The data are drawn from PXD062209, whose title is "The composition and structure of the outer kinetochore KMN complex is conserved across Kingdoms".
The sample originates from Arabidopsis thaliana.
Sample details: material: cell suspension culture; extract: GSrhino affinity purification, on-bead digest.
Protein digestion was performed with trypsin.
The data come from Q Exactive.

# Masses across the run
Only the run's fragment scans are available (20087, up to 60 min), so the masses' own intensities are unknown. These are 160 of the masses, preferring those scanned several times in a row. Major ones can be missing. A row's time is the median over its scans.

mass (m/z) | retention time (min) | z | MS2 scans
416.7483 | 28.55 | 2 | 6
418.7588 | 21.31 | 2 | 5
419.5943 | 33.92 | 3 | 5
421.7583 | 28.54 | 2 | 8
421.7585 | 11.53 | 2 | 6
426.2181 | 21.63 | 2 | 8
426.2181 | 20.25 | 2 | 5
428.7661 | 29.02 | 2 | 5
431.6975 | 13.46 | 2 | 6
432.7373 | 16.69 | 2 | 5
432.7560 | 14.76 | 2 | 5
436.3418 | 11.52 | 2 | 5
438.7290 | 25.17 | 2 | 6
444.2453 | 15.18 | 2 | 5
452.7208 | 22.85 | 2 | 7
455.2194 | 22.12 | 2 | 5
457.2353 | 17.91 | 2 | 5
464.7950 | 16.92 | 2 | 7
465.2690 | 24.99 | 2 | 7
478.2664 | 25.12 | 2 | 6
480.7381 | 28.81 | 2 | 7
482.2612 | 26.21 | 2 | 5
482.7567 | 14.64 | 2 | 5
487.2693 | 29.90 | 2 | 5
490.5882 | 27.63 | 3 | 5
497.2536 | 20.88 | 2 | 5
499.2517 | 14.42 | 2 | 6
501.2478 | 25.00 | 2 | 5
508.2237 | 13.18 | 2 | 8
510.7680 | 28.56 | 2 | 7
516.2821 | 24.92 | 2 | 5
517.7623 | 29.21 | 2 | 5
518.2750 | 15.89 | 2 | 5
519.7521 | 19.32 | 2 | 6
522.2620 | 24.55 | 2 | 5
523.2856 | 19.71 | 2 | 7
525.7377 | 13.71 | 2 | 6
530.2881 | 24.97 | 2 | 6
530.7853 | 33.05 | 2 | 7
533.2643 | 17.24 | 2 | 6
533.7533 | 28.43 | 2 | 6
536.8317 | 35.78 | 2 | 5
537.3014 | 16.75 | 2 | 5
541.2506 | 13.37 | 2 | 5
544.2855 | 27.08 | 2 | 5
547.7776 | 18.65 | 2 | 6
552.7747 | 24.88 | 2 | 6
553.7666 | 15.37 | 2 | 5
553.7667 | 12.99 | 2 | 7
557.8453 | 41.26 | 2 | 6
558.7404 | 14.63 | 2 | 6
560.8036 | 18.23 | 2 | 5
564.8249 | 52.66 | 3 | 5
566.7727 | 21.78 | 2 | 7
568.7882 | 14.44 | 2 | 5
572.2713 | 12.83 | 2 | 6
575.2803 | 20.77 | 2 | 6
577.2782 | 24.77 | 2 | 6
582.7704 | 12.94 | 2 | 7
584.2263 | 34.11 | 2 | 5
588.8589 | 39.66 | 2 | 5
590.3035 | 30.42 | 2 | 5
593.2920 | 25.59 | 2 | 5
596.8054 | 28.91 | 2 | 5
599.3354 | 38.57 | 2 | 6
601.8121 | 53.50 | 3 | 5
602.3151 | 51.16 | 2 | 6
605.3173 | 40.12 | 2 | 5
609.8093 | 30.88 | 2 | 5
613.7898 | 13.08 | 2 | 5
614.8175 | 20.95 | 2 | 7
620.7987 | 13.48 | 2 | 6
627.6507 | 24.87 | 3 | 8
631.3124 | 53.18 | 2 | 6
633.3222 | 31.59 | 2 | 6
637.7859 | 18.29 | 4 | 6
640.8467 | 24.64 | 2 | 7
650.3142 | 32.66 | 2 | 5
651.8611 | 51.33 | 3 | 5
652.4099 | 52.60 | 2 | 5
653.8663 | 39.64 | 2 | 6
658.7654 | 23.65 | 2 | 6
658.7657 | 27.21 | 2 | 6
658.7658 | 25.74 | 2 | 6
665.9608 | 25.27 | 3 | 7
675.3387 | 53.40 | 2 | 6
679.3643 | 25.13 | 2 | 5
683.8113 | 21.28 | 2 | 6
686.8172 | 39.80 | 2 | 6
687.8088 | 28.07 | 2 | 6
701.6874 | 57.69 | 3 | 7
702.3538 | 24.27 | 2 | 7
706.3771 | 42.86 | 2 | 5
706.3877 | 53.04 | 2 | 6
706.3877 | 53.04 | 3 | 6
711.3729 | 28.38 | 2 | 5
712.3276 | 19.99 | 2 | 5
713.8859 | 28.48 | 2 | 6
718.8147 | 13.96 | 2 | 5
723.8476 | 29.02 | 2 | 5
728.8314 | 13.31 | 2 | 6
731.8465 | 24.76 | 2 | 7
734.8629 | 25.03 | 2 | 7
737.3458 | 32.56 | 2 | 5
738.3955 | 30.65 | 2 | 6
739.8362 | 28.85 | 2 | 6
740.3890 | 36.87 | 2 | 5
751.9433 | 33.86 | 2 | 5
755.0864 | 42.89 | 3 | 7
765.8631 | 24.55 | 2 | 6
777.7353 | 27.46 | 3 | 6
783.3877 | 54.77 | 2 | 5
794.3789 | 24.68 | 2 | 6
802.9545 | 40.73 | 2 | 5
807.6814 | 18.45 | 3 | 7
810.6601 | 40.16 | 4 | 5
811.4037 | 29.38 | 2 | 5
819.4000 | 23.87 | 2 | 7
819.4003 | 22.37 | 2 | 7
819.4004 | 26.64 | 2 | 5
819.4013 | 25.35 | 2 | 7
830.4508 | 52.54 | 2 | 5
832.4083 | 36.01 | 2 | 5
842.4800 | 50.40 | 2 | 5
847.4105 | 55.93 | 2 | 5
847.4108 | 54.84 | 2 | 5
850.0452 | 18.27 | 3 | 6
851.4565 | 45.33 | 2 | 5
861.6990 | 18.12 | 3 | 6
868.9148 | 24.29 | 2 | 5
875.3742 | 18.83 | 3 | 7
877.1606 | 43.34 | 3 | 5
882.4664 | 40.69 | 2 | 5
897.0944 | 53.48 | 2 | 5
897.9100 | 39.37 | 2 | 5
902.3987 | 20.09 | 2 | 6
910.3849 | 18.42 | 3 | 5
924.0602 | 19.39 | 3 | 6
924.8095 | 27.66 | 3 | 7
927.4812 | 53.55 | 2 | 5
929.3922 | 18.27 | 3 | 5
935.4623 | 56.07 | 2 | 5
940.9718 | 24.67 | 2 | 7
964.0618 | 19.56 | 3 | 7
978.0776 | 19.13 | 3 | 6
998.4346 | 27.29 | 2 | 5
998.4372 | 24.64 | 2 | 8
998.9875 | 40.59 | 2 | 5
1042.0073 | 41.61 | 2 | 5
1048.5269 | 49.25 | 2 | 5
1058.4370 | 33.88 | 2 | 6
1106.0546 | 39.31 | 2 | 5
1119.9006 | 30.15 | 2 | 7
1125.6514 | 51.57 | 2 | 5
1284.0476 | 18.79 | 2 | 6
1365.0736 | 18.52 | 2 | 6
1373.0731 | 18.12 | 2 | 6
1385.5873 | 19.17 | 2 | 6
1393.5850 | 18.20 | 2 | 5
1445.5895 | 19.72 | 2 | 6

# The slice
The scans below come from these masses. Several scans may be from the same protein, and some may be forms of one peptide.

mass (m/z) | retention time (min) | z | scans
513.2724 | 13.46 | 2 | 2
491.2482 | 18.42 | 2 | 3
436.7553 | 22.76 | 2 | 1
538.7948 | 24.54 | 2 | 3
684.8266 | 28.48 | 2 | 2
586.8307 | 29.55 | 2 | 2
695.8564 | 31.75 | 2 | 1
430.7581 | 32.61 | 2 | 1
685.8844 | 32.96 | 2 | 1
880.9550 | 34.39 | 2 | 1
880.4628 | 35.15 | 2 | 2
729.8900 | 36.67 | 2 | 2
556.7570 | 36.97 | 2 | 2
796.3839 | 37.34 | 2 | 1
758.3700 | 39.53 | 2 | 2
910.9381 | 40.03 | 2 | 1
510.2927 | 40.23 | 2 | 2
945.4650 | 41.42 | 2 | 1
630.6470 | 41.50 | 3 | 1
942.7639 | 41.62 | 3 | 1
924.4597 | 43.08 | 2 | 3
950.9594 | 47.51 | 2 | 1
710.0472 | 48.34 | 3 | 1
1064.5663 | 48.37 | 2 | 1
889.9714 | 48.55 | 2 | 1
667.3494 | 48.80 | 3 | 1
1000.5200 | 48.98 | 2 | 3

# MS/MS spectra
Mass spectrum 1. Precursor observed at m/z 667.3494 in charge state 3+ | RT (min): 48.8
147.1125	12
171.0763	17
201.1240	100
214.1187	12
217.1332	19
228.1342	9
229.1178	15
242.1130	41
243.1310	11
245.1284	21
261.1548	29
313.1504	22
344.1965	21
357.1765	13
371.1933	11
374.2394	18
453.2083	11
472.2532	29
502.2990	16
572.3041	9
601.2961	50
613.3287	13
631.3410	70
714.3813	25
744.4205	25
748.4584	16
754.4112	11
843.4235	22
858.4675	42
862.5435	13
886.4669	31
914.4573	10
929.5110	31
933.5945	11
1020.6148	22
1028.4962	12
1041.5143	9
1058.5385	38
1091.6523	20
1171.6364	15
Top candidate: DLPFVQELEANIEQLNK
Assignment confidence: 99%
Identified fragments:
y1 147.11
a2 201.12
internal PF-CO 217.13
internal VQ 228.13
b2 229.12
internal PF 245.13
y2 261.15
internal PFV 344.20
internal VQE 357.18
internal QEL 371.19
y3 374.24
internal PFVQ 472.25
y4 502.30
b5 572.30
internal PFVQE 601.30
y5-H2O 613.33
y5 631.34
internal PFVQEL 714.38
y6 744.42
y7 858.47
y15²⁺ 886.47
y8 929.51
y9-NH3 1041.51
y9 1058.54
y10 1171.64

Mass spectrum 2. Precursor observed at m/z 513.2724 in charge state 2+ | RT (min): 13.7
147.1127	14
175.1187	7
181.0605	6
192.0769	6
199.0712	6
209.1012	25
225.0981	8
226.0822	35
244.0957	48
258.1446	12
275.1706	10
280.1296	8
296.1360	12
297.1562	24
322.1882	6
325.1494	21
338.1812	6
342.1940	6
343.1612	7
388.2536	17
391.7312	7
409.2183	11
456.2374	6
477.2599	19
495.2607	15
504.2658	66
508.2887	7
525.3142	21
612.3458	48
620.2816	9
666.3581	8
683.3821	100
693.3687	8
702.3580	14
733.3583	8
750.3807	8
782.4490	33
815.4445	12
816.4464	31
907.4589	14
Top candidate: ENVASHLQK
Assignment confidence: 99%
Identified fragments:
y1 147.11
internal SH 225.10
b2-H2O 226.08
b2 244.10
y2-NH3 258.14
y2 275.17
internal ASH 296.14
b3-H2O 325.15
internal SHL 338.18
y6²⁺ 342.19
b3 343.16
y3 388.25
y7²⁺ 391.73
internal ASHL 409.22
p-H2O²⁺ 504.27
y4-NH3 508.29
y4 525.31
y5 612.35
b6-H2O 620.28
y6-NH3 666.36
y6 683.38
b7-H2O 733.36
y7 782.45

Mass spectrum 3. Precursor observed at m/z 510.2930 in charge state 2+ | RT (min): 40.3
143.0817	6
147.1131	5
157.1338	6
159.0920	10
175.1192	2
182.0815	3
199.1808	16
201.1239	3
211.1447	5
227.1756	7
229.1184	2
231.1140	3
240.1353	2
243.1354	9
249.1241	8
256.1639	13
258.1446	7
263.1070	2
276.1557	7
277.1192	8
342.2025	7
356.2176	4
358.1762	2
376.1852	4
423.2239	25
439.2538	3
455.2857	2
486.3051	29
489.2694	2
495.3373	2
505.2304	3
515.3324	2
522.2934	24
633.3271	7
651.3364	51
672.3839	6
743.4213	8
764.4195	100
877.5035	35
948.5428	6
Top candidate: AAILEVFEK
Assignment confidence: 99%
Identified fragments:
b2 143.08
y1 147.11
internal IL-CO 199.18
internal EV-CO 201.12
internal IL 227.18
internal EV 229.12
internal LE 243.14
internal FE-CO 249.12
b3 256.16
y2-H2O 258.14
y2 276.16
internal FE 277.12
internal LEV 342.20
internal ILE 356.22
internal EVF-H2O 358.18
internal EVF 376.19
y3 423.22
y7²⁺ 439.25
internal ILEV 455.29
internal LEVF 489.27
internal EVFE 505.23
y4 522.29
y5-H2O 633.33
y5 651.34
y6 764.42
y7 877.50
y8 948.54

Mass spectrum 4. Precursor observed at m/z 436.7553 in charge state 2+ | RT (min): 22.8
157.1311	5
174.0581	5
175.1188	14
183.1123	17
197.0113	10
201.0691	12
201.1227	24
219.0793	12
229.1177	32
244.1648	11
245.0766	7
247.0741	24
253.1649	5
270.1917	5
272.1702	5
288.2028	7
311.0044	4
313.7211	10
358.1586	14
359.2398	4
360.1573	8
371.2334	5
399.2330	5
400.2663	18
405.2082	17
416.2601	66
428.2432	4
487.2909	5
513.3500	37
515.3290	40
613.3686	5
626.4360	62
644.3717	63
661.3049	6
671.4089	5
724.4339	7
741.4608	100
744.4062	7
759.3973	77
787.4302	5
Top candidate: MDLIRPK
Assignment confidence: 99%
Identified fragments:
a2 219.08
y2 244.16
b2 247.07
y5²⁺ 313.72
b3 360.16
y6²⁺ 371.23
y3 400.27
p-NH3²⁺ 428.24
y4 513.35
y5 626.44
y6-NH3 724.43
y6 741.46
Likely co-fragmented peptide: LDEVGAIR [z=2] - y1 175.12, b2 229.12, y2 288.20, b3 358.16, y3 359.24, y4 416.26, y5 515.33, y6 644.37, y7 759.40

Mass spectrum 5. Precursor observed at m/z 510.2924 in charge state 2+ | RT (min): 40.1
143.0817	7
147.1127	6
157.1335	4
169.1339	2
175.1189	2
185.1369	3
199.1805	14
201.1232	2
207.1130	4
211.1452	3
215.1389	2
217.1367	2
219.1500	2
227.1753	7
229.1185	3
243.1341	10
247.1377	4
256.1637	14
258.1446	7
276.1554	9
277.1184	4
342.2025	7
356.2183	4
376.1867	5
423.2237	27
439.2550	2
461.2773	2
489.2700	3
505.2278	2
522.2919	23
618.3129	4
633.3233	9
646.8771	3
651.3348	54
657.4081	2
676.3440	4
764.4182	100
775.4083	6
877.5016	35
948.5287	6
Same precursor as scan 3 and at about the same time. Shared peaks include that scan's y1, y2, y3, y4, y5, y6, y7 and y7²⁺.
Top candidate: AAILEVFEK
Assignment confidence: 99%
Identified fragments:
b2 143.08
y1 147.11
internal IL-CO 199.18
internal EV-CO 201.12
internal LE-CO 215.14
internal IL 227.18
internal EV 229.12
internal LE 243.13
b3 256.16
y2-H2O 258.14
y2 276.16
internal FE 277.12
internal LEV 342.20
internal ILE 356.22
internal EVF 376.19
y3 423.22
y7²⁺ 439.26
internal LEVF 489.27
internal EVFE 505.23
y4 522.29
y5-H2O 633.32
y5 651.33
y6 764.42
y7 877.50

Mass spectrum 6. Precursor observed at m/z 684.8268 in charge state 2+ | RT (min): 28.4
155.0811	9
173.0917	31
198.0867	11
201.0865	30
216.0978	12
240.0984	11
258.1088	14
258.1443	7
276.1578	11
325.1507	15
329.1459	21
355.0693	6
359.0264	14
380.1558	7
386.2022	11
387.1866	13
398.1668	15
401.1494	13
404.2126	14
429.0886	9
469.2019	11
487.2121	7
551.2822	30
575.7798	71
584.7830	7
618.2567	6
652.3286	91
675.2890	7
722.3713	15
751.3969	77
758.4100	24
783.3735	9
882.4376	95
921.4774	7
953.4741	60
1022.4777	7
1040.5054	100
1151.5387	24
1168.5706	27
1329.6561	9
Top candidate: AEQSAMVTFQEK
Assignment confidence: 99%
Identified fragments:
a2 173.09
internal QS-H2O 198.09
b2 201.09
internal QS 216.10
internal EQ-H2O 240.10
internal EQ 258.11
y2-H2O 258.14
y2 276.16
b3 329.15
y3-H2O 386.20
y3-NH3 387.19
b4-H2O 398.17
y3 404.21
b5-H2O 469.20
b5 487.21
y4 551.28
y10-H2O²⁺ 575.78
y10²⁺ 584.78
b6 618.26
y5 652.33
y6 751.40
y7 882.44
y8 953.47
y9 1040.51
y10-NH3 1151.54
y10 1168.57

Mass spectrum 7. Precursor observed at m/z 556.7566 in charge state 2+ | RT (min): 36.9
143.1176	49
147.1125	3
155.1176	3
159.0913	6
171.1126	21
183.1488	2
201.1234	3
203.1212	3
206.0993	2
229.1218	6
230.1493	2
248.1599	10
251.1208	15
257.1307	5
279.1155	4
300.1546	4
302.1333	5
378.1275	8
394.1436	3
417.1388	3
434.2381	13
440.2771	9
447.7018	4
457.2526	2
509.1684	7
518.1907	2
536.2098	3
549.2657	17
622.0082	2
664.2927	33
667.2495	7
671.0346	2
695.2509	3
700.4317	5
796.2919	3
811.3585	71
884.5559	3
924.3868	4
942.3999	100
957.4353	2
Top candidate: AVMFDDWTK
Assignment confidence: 99%
Identified fragments:
a2 143.12
y1 147.11
W immonium 159.09
b2 171.11
y2-H2O 230.15
y2 248.16
internal MF-CO 251.12
internal MF 279.12
internal FDD 378.13
internal MFD 394.14
internal DDW 417.14
y3 434.24
internal MFDD 509.17
internal DDWT 518.19
y4 549.27
y5 664.29
y6 811.36
y7-H2O 924.39
y7 942.40

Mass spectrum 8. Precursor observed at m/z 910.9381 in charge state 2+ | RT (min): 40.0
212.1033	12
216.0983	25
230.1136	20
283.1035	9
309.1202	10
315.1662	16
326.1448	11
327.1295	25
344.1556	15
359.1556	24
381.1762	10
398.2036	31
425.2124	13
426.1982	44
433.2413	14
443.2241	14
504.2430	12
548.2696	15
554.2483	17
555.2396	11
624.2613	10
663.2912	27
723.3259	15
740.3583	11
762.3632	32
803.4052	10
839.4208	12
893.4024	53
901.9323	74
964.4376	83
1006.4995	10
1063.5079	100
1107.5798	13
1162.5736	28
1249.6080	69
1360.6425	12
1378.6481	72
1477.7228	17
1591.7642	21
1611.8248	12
Top candidate: QTNVESVVAMVDDNTAK
Assignment confidence: 99%
Identified fragments:
b2-H2O 212.10
internal TN 216.10
b2 230.11
internal TNV 315.17
b3-H2O 326.14
b3-NH3 327.13
b3 344.16
b4-H2O 425.21
b4-NH3 426.20
y4 433.24
b4 443.22
y5 548.27
b5-NH3 555.24
y6 663.29
b7-H2O 740.36
y7 762.36
b8-H2O 839.42
y8 893.40
p-H2O²⁺ 901.93
y9 964.44
y10 1063.51
y11 1162.57
y12 1249.61
y13-H2O 1360.64
y13 1378.65
y14 1477.72
y15 1591.76

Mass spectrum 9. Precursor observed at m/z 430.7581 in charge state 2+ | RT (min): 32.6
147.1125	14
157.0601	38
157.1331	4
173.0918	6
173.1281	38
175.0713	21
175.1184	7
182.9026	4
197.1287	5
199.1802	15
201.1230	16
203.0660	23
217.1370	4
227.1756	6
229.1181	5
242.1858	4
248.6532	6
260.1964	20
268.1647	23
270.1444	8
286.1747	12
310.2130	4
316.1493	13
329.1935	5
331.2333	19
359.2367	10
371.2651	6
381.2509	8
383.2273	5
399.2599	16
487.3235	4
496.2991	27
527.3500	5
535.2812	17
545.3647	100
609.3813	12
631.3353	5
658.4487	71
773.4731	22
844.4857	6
Top candidate: SDIITALK
Assignment confidence: 99%
Identified fragments:
y1 147.11
internal TA 173.09
a2 175.07
internal II-CO 199.18
internal DI-CO 201.12
b2 203.07
internal II 227.18
internal DI 229.12
y2-H2O 242.19
y2 260.20
internal ITA-H2O 268.16
internal ITA 286.17
b3 316.15
y3 331.23
internal IITA 399.26
y5-H2O 527.35
y5 545.36
y6 658.45
y7 773.47

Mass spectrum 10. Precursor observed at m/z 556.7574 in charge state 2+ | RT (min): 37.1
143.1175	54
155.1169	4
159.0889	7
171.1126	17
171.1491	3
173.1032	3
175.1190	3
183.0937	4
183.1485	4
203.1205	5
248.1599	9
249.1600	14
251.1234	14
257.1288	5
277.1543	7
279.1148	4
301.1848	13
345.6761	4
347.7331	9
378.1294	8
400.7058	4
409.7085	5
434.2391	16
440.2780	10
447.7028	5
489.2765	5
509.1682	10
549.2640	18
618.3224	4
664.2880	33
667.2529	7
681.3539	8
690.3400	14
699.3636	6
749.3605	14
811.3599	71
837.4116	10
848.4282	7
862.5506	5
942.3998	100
Same precursor as scan 7 and at about the same time. Shared peaks include that scan's b2, y2, y3, y4, y5, y6 and y7.
Top candidate: AVMFDDWTK
Assignment confidence: 99%
Identified fragments:
a2 143.12
W immonium 159.09
b2 171.11
y2 248.16
internal MF 279.11
internal FDD 378.13
y3 434.24
internal MFDD 509.17
y4 549.26
y5 664.29
y6 811.36
y7 942.40

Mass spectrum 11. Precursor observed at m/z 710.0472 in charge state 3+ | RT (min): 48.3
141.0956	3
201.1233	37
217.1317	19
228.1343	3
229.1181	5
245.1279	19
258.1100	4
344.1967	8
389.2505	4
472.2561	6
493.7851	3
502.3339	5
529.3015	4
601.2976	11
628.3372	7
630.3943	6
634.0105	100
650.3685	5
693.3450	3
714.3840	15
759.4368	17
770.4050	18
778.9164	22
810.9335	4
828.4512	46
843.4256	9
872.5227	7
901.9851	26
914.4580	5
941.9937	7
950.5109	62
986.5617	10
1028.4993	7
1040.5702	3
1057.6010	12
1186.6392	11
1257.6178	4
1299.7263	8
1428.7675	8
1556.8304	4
Compared with scan 1, the neutral mass is about 128.09 Da heavier. Shared peaks include that scan's b2. Moved by the same mass: that scan's y2 to 389.25 (y3 here), y3 to 502.33 (y4 here), y4 to 630.39 (y5 here), y5 to 759.44 (y6 here), y6 to 872.52 (y7 here).
Top candidate: DLPFVQELEANIEQLNKK
Assignment confidence: 99%
Identified fragments:
a2 201.12
internal PF-CO 217.13
internal VQ 228.13
b2 229.12
internal PF 245.13
internal QE 258.11
internal PFV 344.20
y3 389.25
internal PFVQ 472.26
y8²⁺ 493.79
y4 502.33
y9²⁺ 529.30
internal PFVQE 601.30
y5 630.39
y16³⁺ 634.01
y11²⁺ 650.37
internal PFVQEL 714.38
y6 759.44
y13-NH3²⁺ 770.41
y13²⁺ 778.92
y14²⁺ 828.45
y7 872.52
y15²⁺ 901.99
y16-NH3²⁺ 941.99
y16²⁺ 950.51
y8 986.56
y9-NH3 1040.57
y9 1057.60
y10 1186.64
y11 1299.73
y12 1428.77
y13 1556.83

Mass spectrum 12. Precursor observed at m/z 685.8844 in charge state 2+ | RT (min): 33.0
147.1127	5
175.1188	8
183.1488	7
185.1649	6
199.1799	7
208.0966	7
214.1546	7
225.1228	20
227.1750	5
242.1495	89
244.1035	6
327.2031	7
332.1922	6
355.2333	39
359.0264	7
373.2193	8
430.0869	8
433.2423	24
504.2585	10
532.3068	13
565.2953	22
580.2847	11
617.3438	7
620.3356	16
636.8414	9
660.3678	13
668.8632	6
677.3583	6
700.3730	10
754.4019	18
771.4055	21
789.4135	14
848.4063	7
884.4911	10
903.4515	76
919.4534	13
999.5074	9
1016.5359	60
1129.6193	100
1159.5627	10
Top candidate: LQLINEQVTNAK
Assignment confidence: 99%
Identified fragments:
y1 147.11
internal LI-CO 199.18
a2 214.15
b2-NH3 225.12
internal LI 227.18
b2 242.15
y3 332.19
b3 355.23
y4 433.24
y5 532.31
y11-H2O²⁺ 620.34
y6 660.37
y7-H2O 771.41
y7 789.41
y8 903.45
y9-NH3 999.51
y9 1016.54
y10 1129.62

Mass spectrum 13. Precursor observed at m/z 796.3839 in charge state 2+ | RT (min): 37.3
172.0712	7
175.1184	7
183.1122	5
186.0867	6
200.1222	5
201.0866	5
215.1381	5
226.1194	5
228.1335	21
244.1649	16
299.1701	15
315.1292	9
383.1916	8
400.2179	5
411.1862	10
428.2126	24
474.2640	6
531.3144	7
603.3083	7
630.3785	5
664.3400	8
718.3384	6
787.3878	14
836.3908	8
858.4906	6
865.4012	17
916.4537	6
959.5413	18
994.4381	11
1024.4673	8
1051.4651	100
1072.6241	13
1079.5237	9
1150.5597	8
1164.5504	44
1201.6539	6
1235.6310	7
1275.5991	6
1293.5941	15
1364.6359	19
Top candidate: LNAEIGEFDEAVER
Assignment confidence: 99%
Identified fragments:
y1 175.12
internal NA 186.09
internal AE 201.09
b2 228.13
b3 299.17
internal NAE 315.13
a4 400.22
b4-NH3 411.19
b4 428.21
y4 474.26
y5 603.31
y6 718.34
y7 865.40
y8 994.44
y9 1051.47
y10 1164.55
y11 1293.59
y12 1364.64

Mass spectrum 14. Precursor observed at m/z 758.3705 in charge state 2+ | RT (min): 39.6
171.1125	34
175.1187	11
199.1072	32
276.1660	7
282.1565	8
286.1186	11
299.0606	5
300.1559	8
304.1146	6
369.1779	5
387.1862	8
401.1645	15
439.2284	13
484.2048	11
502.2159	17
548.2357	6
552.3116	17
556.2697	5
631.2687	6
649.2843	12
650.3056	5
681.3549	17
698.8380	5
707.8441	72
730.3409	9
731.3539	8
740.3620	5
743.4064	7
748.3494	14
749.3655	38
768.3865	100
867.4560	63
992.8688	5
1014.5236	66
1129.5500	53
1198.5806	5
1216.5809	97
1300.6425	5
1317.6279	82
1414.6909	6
Top candidate: TPTSDFVSELYTR
Assignment confidence: 99%
Identified fragments:
a2 171.11
y1 175.12
b2 199.11
y2 276.17
b3 300.16
internal TSD 304.11
b4-H2O 369.18
b4 387.19
internal PTSD 401.16
y3 439.23
b5-H2O 484.20
b5 502.22
internal PTSDF 548.24
y4 552.31
y9-H2O²⁺ 556.27
b6-H2O 631.27
b6 649.28
y5 681.35
y12-H2O²⁺ 698.84
y12²⁺ 707.84
b7-H2O 730.34
b7 748.35
p-H2O²⁺ 749.37
y6 768.39
y7 867.46
y8 1014.52
y9 1129.55
y10-H2O 1198.58
y10 1216.58
y11 1317.63
y12 1414.69

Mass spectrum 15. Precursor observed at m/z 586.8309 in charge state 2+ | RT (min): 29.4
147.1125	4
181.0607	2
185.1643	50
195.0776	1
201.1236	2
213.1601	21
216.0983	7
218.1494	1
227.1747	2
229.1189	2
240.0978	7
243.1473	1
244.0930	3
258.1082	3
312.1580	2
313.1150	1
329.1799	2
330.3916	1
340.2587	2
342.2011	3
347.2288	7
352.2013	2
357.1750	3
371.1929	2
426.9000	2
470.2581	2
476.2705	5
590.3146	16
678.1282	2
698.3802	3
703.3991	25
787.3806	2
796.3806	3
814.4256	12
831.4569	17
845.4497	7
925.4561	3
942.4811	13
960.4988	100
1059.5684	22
Top candidate: IVEQLNESLK
Assignment confidence: 99%
Identified fragments:
y1 147.11
a2 185.16
internal SL 201.12
b2 213.16
internal NE-CO 216.10
internal VE 229.12
internal EQ-H2O 240.10
internal NE 244.09
internal EQ 258.11
b3 342.20
y3 347.23
y6²⁺ 352.20
internal VEQ 357.18
internal EQL 371.19
b4 470.26
y4 476.27
y5 590.31
y6 703.40
y7-NH3 814.43
y7 831.46
y8-H2O 942.48
y8 960.50
y9 1059.57

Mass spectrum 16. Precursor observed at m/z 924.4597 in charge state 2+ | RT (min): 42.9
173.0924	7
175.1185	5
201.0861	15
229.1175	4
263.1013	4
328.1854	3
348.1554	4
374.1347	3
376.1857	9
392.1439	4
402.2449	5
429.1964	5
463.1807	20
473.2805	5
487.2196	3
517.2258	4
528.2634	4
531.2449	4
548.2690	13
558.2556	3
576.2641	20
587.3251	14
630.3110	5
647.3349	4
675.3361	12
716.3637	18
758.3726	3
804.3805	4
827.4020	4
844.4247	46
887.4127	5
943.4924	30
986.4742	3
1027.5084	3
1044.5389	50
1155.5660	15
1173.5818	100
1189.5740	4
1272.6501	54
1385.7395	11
Top candidate: AEFDLVETVQENANLR
Assignment confidence: 99%
Identified fragments:
a2 173.09
y1 175.12
b2 201.09
internal DL 229.12
internal FD 263.10
internal DLV 328.19
b3 348.16
internal EFD-H2O 374.13
internal FDL 376.19
internal EFD 392.14
y3 402.24
b4 463.18
y4 473.28
a5 548.27
b5-H2O 558.26
b5 576.26
y5 587.33
a6 647.33
b6 675.34
y6 716.36
b7 804.38
y7-NH3 827.40
y7 844.42
b8-H2O 887.41
y8 943.49
b9-H2O 986.47
y9-NH3 1027.51
y9 1044.54
y10-H2O 1155.57
y10 1173.58
y11 1272.65
y12 1385.74

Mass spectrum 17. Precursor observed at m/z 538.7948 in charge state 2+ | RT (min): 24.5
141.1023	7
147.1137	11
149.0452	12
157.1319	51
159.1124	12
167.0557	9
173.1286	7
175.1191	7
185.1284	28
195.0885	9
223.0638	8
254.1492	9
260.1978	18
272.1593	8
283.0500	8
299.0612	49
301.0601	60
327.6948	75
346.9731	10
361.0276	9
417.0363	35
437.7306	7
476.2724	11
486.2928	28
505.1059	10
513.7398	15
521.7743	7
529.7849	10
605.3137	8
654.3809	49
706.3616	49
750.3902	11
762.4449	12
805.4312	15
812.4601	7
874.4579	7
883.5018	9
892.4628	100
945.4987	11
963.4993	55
Top candidate: IASVTETDLK
Assignment confidence: 99%
Identified fragments:
y1 147.11
a2 157.13
b2 185.13
b3-H2O 254.15
y2 260.20
b3 272.16
y8-H2O²⁺ 437.73
y4 476.27
p-H2O²⁺ 529.78
y5 605.31
y6 706.36
y7 805.43
y8-H2O 874.46
y8 892.46
y9 963.50

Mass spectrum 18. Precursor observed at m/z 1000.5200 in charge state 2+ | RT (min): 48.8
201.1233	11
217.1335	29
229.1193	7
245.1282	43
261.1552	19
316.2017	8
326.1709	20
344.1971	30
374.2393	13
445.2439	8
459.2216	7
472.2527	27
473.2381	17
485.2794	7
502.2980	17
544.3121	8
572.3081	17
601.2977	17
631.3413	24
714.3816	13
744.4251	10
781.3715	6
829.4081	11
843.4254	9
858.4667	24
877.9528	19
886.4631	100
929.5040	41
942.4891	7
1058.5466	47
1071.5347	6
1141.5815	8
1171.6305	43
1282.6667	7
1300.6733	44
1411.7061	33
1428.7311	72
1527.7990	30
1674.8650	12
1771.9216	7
The same neutral mass as scan 1, in a different charge state and at about the same time. Shared peaks include that scan's y4, y5, y6, y7, y8, y9, y10 and y15²⁺.
Top candidate: DLPFVQELEANIEQLNK
Assignment confidence: 99%
Identified fragments:
a2 201.12
internal PF-CO 217.13
b2 229.12
internal PF 245.13
y2 261.16
b3 326.17
internal PFV 344.20
y3 374.24
a4 445.24
internal PFVQ 472.25
b4 473.24
y4 502.30
a5 544.31
b5 572.31
internal PFVQE 601.30
y5 631.34
internal PFVQEL 714.38
y6 744.43
b7 829.41
y7 858.47
y15-NH3²⁺ 877.95
y15²⁺ 886.46
y8 929.50
b8 942.49
y9 1058.55
b9 1071.53
y10 1171.63
y11-H2O 1282.67
y11 1300.67
y12-NH3 1411.71
y12 1428.73
y13 1527.80
y14 1674.87
y15 1771.92

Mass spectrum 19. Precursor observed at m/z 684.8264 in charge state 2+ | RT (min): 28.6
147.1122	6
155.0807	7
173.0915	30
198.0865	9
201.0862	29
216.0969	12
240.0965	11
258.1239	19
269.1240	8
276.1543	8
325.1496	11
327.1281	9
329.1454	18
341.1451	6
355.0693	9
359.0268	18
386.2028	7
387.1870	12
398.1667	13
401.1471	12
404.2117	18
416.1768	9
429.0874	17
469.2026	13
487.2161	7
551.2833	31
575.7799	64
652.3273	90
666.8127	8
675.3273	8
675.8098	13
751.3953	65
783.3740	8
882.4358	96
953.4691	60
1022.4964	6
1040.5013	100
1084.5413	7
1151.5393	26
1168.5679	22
The same precursor as scan 6 and at about the same time. Recurring here: scan 6's y3, y4, y5, y6, y7, y8, y9 and y10.
Top candidate: AEQSAMVTFQEK
Assignment confidence: 99%
Identified fragments:
y1 147.11
a2 173.09
internal QS-H2O 198.09
b2 201.09
internal QS 216.10
y2 276.15
b3 329.15
y3-H2O 386.20
y3-NH3 387.19
b4-H2O 398.17
y3 404.21
b4 416.18
b5-H2O 469.20
b5 487.22
y4 551.28
y10-H2O²⁺ 575.78
y5 652.33
y6 751.40
y7 882.44
y8 953.47
y9-H2O 1022.50
y9 1040.50
y10-NH3 1151.54
y10 1168.57

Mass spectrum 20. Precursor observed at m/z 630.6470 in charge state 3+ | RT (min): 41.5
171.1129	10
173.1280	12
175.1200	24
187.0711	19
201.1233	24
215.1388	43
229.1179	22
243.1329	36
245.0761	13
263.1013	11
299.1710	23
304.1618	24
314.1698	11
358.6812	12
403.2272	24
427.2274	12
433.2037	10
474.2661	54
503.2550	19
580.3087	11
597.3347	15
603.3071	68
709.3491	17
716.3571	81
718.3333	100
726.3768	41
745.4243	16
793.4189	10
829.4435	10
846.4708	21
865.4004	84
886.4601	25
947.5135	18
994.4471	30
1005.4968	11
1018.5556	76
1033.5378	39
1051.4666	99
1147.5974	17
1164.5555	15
Against scan 13, the neutral mass is about 298.17 Da heavier. Shared peaks include that scan's y1, y4, y5, y6, y7, y8, y9 and y10. Shifted by that mass: scan 13's b3 to 597.33 (b6 here), b4 to 726.38 (b7 here).
Top candidate: VAQLNAEIGEFDEAVER
Assignment confidence: 99%
Identified fragments:
b2 171.11
y1 175.12
internal GE 187.07
internal VE-CO 201.12
internal VE 229.12
internal DE 245.08
internal FD 263.10
b3 299.17
y2 304.16
y3 403.23
internal AQLN 427.23
y7²⁺ 433.20
y4 474.27
b6-NH3 580.31
b6 597.33
y5 603.31
b7-NH3 709.35
y6 718.33
b7 726.38
y7 865.40
y8 994.45
y9 1051.47
y10 1164.56
Likely co-fragmented peptide: IEATTWDALIK [z=2] - b2 243.13, b3 314.17, y6 745.42, y7 846.47, y8 947.51, y9 1018.56, y10 1147.60

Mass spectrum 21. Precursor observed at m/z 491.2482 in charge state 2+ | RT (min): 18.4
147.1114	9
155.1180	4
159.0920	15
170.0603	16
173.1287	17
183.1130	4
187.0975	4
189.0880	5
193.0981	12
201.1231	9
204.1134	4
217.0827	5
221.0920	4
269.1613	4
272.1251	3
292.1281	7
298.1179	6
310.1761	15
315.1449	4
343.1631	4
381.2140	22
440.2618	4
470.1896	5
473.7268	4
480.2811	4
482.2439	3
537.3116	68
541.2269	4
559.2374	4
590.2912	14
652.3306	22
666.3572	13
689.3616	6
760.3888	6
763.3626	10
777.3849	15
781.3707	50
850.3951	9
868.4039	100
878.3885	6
Top candidate: LSEDGVAYK
Assignment confidence: 99%
Identified fragments:
y1 147.11
a2 173.13
b2-H2O 183.11
internal SE-CO 189.09
b2 201.12
internal SE 217.08
internal DGV 272.13
y2 310.18
internal DGVA 343.16
y3 381.21
y4 480.28
p-H2O²⁺ 482.24
y6 652.33
y7-H2O 763.36
y7 781.37
y8-H2O 850.40
y8 868.40

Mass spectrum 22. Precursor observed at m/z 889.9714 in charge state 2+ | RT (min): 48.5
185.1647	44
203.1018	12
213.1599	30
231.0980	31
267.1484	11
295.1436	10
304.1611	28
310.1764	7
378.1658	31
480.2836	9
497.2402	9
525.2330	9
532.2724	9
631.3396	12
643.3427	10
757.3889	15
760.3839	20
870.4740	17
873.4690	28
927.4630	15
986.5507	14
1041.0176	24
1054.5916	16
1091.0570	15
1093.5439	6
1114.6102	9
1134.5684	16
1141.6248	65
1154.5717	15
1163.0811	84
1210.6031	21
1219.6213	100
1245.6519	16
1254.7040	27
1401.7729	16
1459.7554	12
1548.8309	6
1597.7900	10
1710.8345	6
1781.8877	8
Top candidate: TEFFISALLNYGLYK
Assignment confidence: 99%
Identified fragments:
a2 203.10
b2 231.10
y2 310.18
b3 378.17
y4 480.28
a4 497.24
b4 525.23
y5 643.34
y6 757.39
y7 870.47
y9 1054.59
y10 1141.62
y11 1254.70
y12 1401.77
y13 1548.83

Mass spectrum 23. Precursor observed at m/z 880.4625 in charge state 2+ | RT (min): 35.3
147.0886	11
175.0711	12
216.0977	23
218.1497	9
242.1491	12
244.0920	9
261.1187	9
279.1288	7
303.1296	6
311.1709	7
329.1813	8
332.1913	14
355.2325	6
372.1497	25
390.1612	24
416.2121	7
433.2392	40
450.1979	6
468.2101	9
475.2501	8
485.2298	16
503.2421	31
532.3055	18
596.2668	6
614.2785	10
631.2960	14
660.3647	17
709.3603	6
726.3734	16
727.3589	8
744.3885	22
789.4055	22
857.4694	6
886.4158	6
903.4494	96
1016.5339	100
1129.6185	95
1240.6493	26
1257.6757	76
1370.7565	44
Compared with scan 12, this peptide measures about 389.16 Da heavier. Recurring here: scan 12's y3, y4, y5, y6, y7, y8, y9 and y10. Shifted by that mass: scan 12's b2 to 631.30 (b6 here), b3 to 744.39 (b7 here).
Top candidate: SSSQLQLINEQVTNAK
Assignment confidence: 99%
Identified fragments:
b2 175.07
internal SQ 216.10
y2 218.15
internal QL 242.15
b3-H2O 244.09
internal SSQ 303.13
internal SQL-H2O 311.17
internal SQL 329.18
y3 332.19
internal LQL 355.23
b4-H2O 372.15
b4 390.16
y4-NH3 416.21
y4 433.24
a5 475.25
b5-H2O 485.23
b5 503.24
y5 532.31
b6-NH3 614.28
b6 631.30
y6 660.36
b7-H2O 726.37
b7-NH3 727.36
b7 744.39
y7 789.41
b8 857.47
y8-NH3 886.42
y8 903.45
y9 1016.53
y10 1129.62
y11-NH3 1240.65
y11 1257.68
y12 1370.76

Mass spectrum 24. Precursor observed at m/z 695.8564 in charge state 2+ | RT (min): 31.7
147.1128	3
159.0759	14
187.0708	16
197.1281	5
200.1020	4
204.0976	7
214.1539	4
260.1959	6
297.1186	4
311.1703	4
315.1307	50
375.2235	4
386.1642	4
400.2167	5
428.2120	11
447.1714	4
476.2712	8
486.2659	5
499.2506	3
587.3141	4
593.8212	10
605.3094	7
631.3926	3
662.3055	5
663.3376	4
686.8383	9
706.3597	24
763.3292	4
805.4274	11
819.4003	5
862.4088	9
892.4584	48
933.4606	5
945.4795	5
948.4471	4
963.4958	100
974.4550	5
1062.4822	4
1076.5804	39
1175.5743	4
Relative to scan 17, the neutral mass is about 314.12 Da heavier. Recurring here: that scan's y1, y2, y4, y5, y6, y7, y8 and y9. Moved by the same mass: that scan's b2 to 499.25 (b5 here).
Top candidate: DAQIASVTETDLK
Assignment confidence: 99%
Identified fragments:
y1 147.11
a2 159.08
b2 187.07
internal AQ 200.10
y2 260.20
b3-H2O 297.12
b3 315.13
y3 375.22
a4 400.22
b4 428.21
internal TETD 447.17
y4 476.27
b5 499.25
y11-H2O²⁺ 593.82
y5 605.31
y6 706.36
y7 805.43
y8 892.46
y9-H2O 945.48
y9 963.50
y10 1076.58

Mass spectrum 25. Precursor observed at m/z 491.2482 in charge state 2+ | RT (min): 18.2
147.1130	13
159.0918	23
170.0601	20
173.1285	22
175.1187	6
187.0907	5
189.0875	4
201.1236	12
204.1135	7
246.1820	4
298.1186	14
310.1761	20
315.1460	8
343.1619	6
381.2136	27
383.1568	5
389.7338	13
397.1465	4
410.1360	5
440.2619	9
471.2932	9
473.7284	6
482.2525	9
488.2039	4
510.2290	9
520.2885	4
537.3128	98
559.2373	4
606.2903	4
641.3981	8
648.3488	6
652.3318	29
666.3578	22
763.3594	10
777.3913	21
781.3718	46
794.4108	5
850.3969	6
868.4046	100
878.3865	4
The same precursor as scan 21 and at about the same time. Shared peaks include scan 21's b2, y1, y2, y3, y6, y7 and y8.
Top candidate: LSEDGVAYK
Assignment confidence: 99%
Identified fragments:
y1 147.11
a2 173.13
b2 201.12
y2 310.18
internal DGVA 343.16
y3 381.21
y6 652.33
y7-H2O 763.36
y7 781.37
y8-H2O 850.40
y8 868.40
Likely co-fragmented peptide: DSHGIPQVK [z=2] - y2 246.18, b4 397.15, y4 471.29, b5 510.23, y6 641.40

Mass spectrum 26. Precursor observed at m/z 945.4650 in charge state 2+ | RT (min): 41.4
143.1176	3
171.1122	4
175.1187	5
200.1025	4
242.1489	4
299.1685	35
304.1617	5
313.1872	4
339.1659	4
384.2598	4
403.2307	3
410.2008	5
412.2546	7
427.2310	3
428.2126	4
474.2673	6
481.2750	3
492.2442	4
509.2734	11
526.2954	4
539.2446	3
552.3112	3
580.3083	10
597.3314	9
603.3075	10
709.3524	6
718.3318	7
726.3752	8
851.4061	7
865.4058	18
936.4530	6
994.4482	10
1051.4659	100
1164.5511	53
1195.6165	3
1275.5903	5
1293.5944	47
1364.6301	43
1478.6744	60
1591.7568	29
Same neutral mass as scan 20, in a different charge state and at about the same time. Recurring here: scan 20's y3, y4, y5, y6, y7, y8, y9 and y10.
Top candidate: VAQLNAEIGEFDEAVER
Assignment confidence: 99%
Identified fragments:
a2 143.12
b2 171.11
y1 175.12
internal AQ 200.10
internal QL 242.15
b3 299.17
y2 304.16
internal AQL 313.19
a4 384.26
y3 403.23
b4 412.25
internal AQLN 427.23
internal LNAE 428.21
y4 474.27
b5-NH3 509.27
b5 526.30
b6-NH3 580.31
b6 597.33
y5 603.31
b7-NH3 709.35
y6 718.33
b7 726.38
y15-H2O²⁺ 851.41
y7 865.41
p-H2O²⁺ 936.45
y8 994.45
y9 1051.47
y10 1164.55
y11-H2O 1275.59
y11 1293.59
y12 1364.63
y13 1478.67
y14 1591.76

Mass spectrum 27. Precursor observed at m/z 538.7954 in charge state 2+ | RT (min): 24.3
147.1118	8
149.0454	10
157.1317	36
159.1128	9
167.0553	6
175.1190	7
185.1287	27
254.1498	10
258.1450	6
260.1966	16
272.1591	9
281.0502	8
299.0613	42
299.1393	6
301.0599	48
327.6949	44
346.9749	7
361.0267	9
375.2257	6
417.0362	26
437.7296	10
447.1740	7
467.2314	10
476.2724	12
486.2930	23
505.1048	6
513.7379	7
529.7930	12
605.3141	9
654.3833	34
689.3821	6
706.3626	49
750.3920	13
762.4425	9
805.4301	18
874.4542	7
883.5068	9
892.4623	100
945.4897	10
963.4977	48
The same precursor as scan 17 and at about the same time. The peaks in common include scan 17's y1, y2, y4, y5, y6, y7, y8 and y9.
Top candidate: IASVTETDLK
Assignment confidence: 99%
Identified fragments:
y1 147.11
a2 157.13
b2 185.13
b3-H2O 254.15
internal ASV 258.15
y2 260.20
b3 272.16
y3 375.23
y8-H2O²⁺ 437.73
internal TETD 447.17
y4 476.27
p-H2O²⁺ 529.79
y5 605.31
y6 706.36
y7 805.43
y8-H2O 874.45
y8 892.46
y9-H2O 945.49
y9 963.50

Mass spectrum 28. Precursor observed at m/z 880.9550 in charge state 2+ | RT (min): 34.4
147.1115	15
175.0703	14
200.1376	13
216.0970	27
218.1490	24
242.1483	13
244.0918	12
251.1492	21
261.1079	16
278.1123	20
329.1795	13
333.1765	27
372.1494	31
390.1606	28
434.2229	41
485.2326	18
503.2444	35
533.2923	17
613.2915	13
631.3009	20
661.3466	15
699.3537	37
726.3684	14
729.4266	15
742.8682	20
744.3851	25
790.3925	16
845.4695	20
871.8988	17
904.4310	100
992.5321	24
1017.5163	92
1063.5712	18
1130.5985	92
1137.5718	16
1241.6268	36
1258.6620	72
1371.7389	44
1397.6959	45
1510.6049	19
Against scan 23, this peptide measures about 0.99 Da heavier. Shared peaks include that scan's b2, b4, b5, b6, b7 and y2. Shifted by that mass: scan 23's y3 to 333.18, y4 to 434.22, y5 to 533.29, y6 to 661.35, y7 to 790.39.
Top candidate: SSSQLQLINEQVTN[Deamidated]AK
Assignment confidence: 99%
Identified fragments:
y1 147.11
b2 175.07
y2-H2O 200.14
internal SQ 216.10
y2 218.15
internal QL 242.15
b3-H2O 244.09
internal SQL 329.18
y3 333.18
b4-H2O 372.15
b4 390.16
y4 434.22
b5-H2O 485.23
b5 503.24
y5 533.29
b6-H2O 613.29
b6 631.30
y6 661.35
b7-H2O 726.37
b7 744.39
y7 790.39
y8 904.43
y9 1017.52
y10 1130.60
y11-NH3 1241.63
y11 1258.66
y12 1371.74

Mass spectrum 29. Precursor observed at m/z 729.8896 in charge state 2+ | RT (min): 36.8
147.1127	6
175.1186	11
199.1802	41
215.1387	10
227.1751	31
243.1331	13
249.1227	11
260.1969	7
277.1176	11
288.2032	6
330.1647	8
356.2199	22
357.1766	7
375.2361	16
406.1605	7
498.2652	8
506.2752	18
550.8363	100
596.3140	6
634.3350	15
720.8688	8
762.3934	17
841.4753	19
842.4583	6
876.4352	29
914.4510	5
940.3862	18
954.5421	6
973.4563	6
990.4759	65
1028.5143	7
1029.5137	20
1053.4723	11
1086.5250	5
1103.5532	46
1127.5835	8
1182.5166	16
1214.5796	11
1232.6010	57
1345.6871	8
Top candidate: ILELNNQQMSLR
Assignment confidence: 99%
Identified fragments:
y1 175.12
a2 199.18
internal LE-CO 215.14
b2 227.18
internal LE 243.13
y2 288.20
b3 356.22
internal ELN 357.18
y3 375.24
y4 506.28
y5 634.34
y6 762.39
y7 876.44
y8-NH3 973.46
y8 990.48
y9-NH3 1086.53
y9 1103.55
y10 1232.60
y11 1345.69

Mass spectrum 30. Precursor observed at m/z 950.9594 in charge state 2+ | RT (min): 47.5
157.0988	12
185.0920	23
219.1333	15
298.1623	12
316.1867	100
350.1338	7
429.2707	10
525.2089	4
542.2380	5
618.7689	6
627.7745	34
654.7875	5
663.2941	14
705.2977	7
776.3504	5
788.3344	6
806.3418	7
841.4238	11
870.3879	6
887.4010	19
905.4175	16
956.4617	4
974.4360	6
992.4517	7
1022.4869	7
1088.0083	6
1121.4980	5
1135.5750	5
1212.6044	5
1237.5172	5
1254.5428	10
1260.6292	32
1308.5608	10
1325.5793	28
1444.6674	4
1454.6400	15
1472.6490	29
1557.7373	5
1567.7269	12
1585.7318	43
Top candidate: QFHEYTVSFDAFLPSL
Assignment confidence: 99%
Identified fragments:
internal PS-CO 157.10
internal PS 185.09
y2 219.13
y3 316.19
internal SFD 350.13
y4 429.27
b4-NH3 525.21
b4 542.24
b10-H2O²⁺ 618.77
b10²⁺ 627.77
b11²⁺ 663.29
b5 705.30
b6-H2O 788.33
b6 806.34
b7-H2O 887.40
b7 905.42
b8-H2O 974.44
b8 992.45
b9-H2O 1121.50
b10-NH3 1237.52
b10 1254.54
b11-NH3 1308.56
b11 1325.58
b12-H2O 1454.64
b12 1472.65
a13 1557.74
b13-H2O 1567.73
b13 1585.73

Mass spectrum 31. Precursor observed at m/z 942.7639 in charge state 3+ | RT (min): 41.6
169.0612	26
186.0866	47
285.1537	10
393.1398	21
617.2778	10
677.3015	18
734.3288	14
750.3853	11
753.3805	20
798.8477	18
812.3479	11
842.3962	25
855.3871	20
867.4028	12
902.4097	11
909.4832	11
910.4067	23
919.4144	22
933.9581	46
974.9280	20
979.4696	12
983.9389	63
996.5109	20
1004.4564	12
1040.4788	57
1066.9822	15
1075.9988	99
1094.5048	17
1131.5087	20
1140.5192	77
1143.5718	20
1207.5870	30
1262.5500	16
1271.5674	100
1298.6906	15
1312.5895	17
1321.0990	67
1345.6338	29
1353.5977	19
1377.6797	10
Top candidate: GQVDFEALEQLENPDHHATSMQAMK
Assignment confidence: 99%
Identified fragments:
b2-NH3 169.06
b2 186.09
b3 285.15
y12²⁺ 677.30
y13²⁺ 734.33
y14²⁺ 798.85
b8-H2O 842.40
y15²⁺ 855.39
y8 867.40
y16-H2O²⁺ 910.41
y16²⁺ 919.41
y17-H2O²⁺ 974.93
y17²⁺ 983.94
y9 1004.46
y18²⁺ 1040.48
y19-H2O²⁺ 1066.98
y19²⁺ 1076.00
y20-H2O²⁺ 1131.51
y20²⁺ 1140.52
y22-H2O²⁺ 1262.55
y22²⁺ 1271.57
y23-NH3²⁺ 1312.59
y23²⁺ 1321.10
y12 1353.60

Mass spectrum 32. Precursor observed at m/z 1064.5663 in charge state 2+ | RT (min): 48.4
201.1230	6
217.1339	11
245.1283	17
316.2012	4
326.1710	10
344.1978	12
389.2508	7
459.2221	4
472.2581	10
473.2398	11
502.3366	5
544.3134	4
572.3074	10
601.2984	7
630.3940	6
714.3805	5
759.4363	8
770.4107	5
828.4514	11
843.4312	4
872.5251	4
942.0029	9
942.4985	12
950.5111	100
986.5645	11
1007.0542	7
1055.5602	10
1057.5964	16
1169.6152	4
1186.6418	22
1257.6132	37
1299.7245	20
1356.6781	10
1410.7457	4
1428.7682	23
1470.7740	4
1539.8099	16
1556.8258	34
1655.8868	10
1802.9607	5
Same neutral mass as scan 11, in a different charge state and at about the same time. Shared peaks include scan 11's y8, y9, y10, y11, y12, y13, y14²⁺ and y16²⁺.
Top candidate: DLPFVQELEANIEQLNKK
Assignment confidence: 99%
Identified fragments:
a2 201.12
internal PF-CO 217.13
internal PF 245.13
b3 326.17
internal PFV 344.20
y3 389.25
internal PFVQ 472.26
b4 473.24
y4 502.34
a5 544.31
b5 572.31
internal PFVQE 601.30
y5 630.39
internal PFVQEL 714.38
y6 759.44
y13-NH3²⁺ 770.41
y14²⁺ 828.45
y7 872.53
y16-NH3²⁺ 942.00
b8 942.50
y16²⁺ 950.51
y8 986.56
y17²⁺ 1007.05
p-H2O²⁺ 1055.56
y9 1057.60
y10-NH3 1169.62
y10 1186.64
y11 1299.72
y12-H2O 1410.75
y12 1428.77
y13-NH3 1539.81
y13 1556.83
y14 1655.89
y15 1802.96

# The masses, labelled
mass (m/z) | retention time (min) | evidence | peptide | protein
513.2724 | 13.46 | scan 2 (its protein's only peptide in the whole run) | ENVASHLQK | ARR10 (or a close relative) (rests on one peptide)
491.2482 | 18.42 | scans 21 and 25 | LSEDGVAYK | NUF2
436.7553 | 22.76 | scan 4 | MDLIRPK | NUF2
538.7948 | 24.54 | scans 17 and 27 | IASVTETDLK | NUF2
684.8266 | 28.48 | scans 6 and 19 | AEQSAMVTFQEK | NUF2
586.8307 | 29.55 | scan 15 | IVEQLNESLK | NUF2
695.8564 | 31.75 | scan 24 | DAQIASVTETDLK | NUF2
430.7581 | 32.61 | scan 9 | SDIITALK | NUF2
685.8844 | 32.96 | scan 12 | LQLINEQVTNAK | NUF2
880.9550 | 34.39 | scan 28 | SSSQLQLINEQVTN[Deamidated]AK | NUF2
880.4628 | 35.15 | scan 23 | SSSQLQLINEQVTNAK | NUF2
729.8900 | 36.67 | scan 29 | ILELNNQQMSLR | NUF2
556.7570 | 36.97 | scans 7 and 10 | AVMFDDWTK | NUF2
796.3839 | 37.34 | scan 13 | LNAEIGEFDEAVER | NUF2
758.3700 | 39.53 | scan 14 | TPTSDFVSELYTR | NUF2
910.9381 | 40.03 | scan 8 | QTNVESVVAMVDDNTAK | NUF2
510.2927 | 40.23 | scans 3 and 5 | AAILEVFEK | NUF2
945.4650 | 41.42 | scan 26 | VAQLNAEIGEFDEAVER | NUF2
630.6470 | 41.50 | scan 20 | VAQLNAEIGEFDEAVER | NUF2
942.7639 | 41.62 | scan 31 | GQVDFEALEQLENPDHHATSMQAMK | NUF2
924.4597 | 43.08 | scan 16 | AEFDLVETVQENANLR | NUF2
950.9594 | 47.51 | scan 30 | QFHEYTVSFDAFLPSL | NUF2
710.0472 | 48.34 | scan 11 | DLPFVQELEANIEQLNKK | NUF2
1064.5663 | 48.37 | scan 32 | DLPFVQELEANIEQLNKK | NUF2
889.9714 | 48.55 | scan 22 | TEFFISALLNYGLYK | NUF2
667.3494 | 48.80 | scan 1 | DLPFVQELEANIEQLNK | NUF2
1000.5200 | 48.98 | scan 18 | DLPFVQELEANIEQLNK | NUF2

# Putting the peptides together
- Scans 1, 3, 4, 5, 6, 7, 8, 9, 10, 11, 12, 13, 14, 15, 16, 17, 18, 19, 20, 21, 22, 23, 24, 25, 26, 27, 28, 29, 30, 31 and 32: 22 peptides of Kinetochore protein NUF2 homolog (NUF2, Q8RXJ0). These scans cover residues 12-45, 59-83, 114-128, 132-138, 156-202, 222-237, 264-284, 292-307, 320-328, 340-349, 356-364, 384-400 and 425-440 of its 440 residues.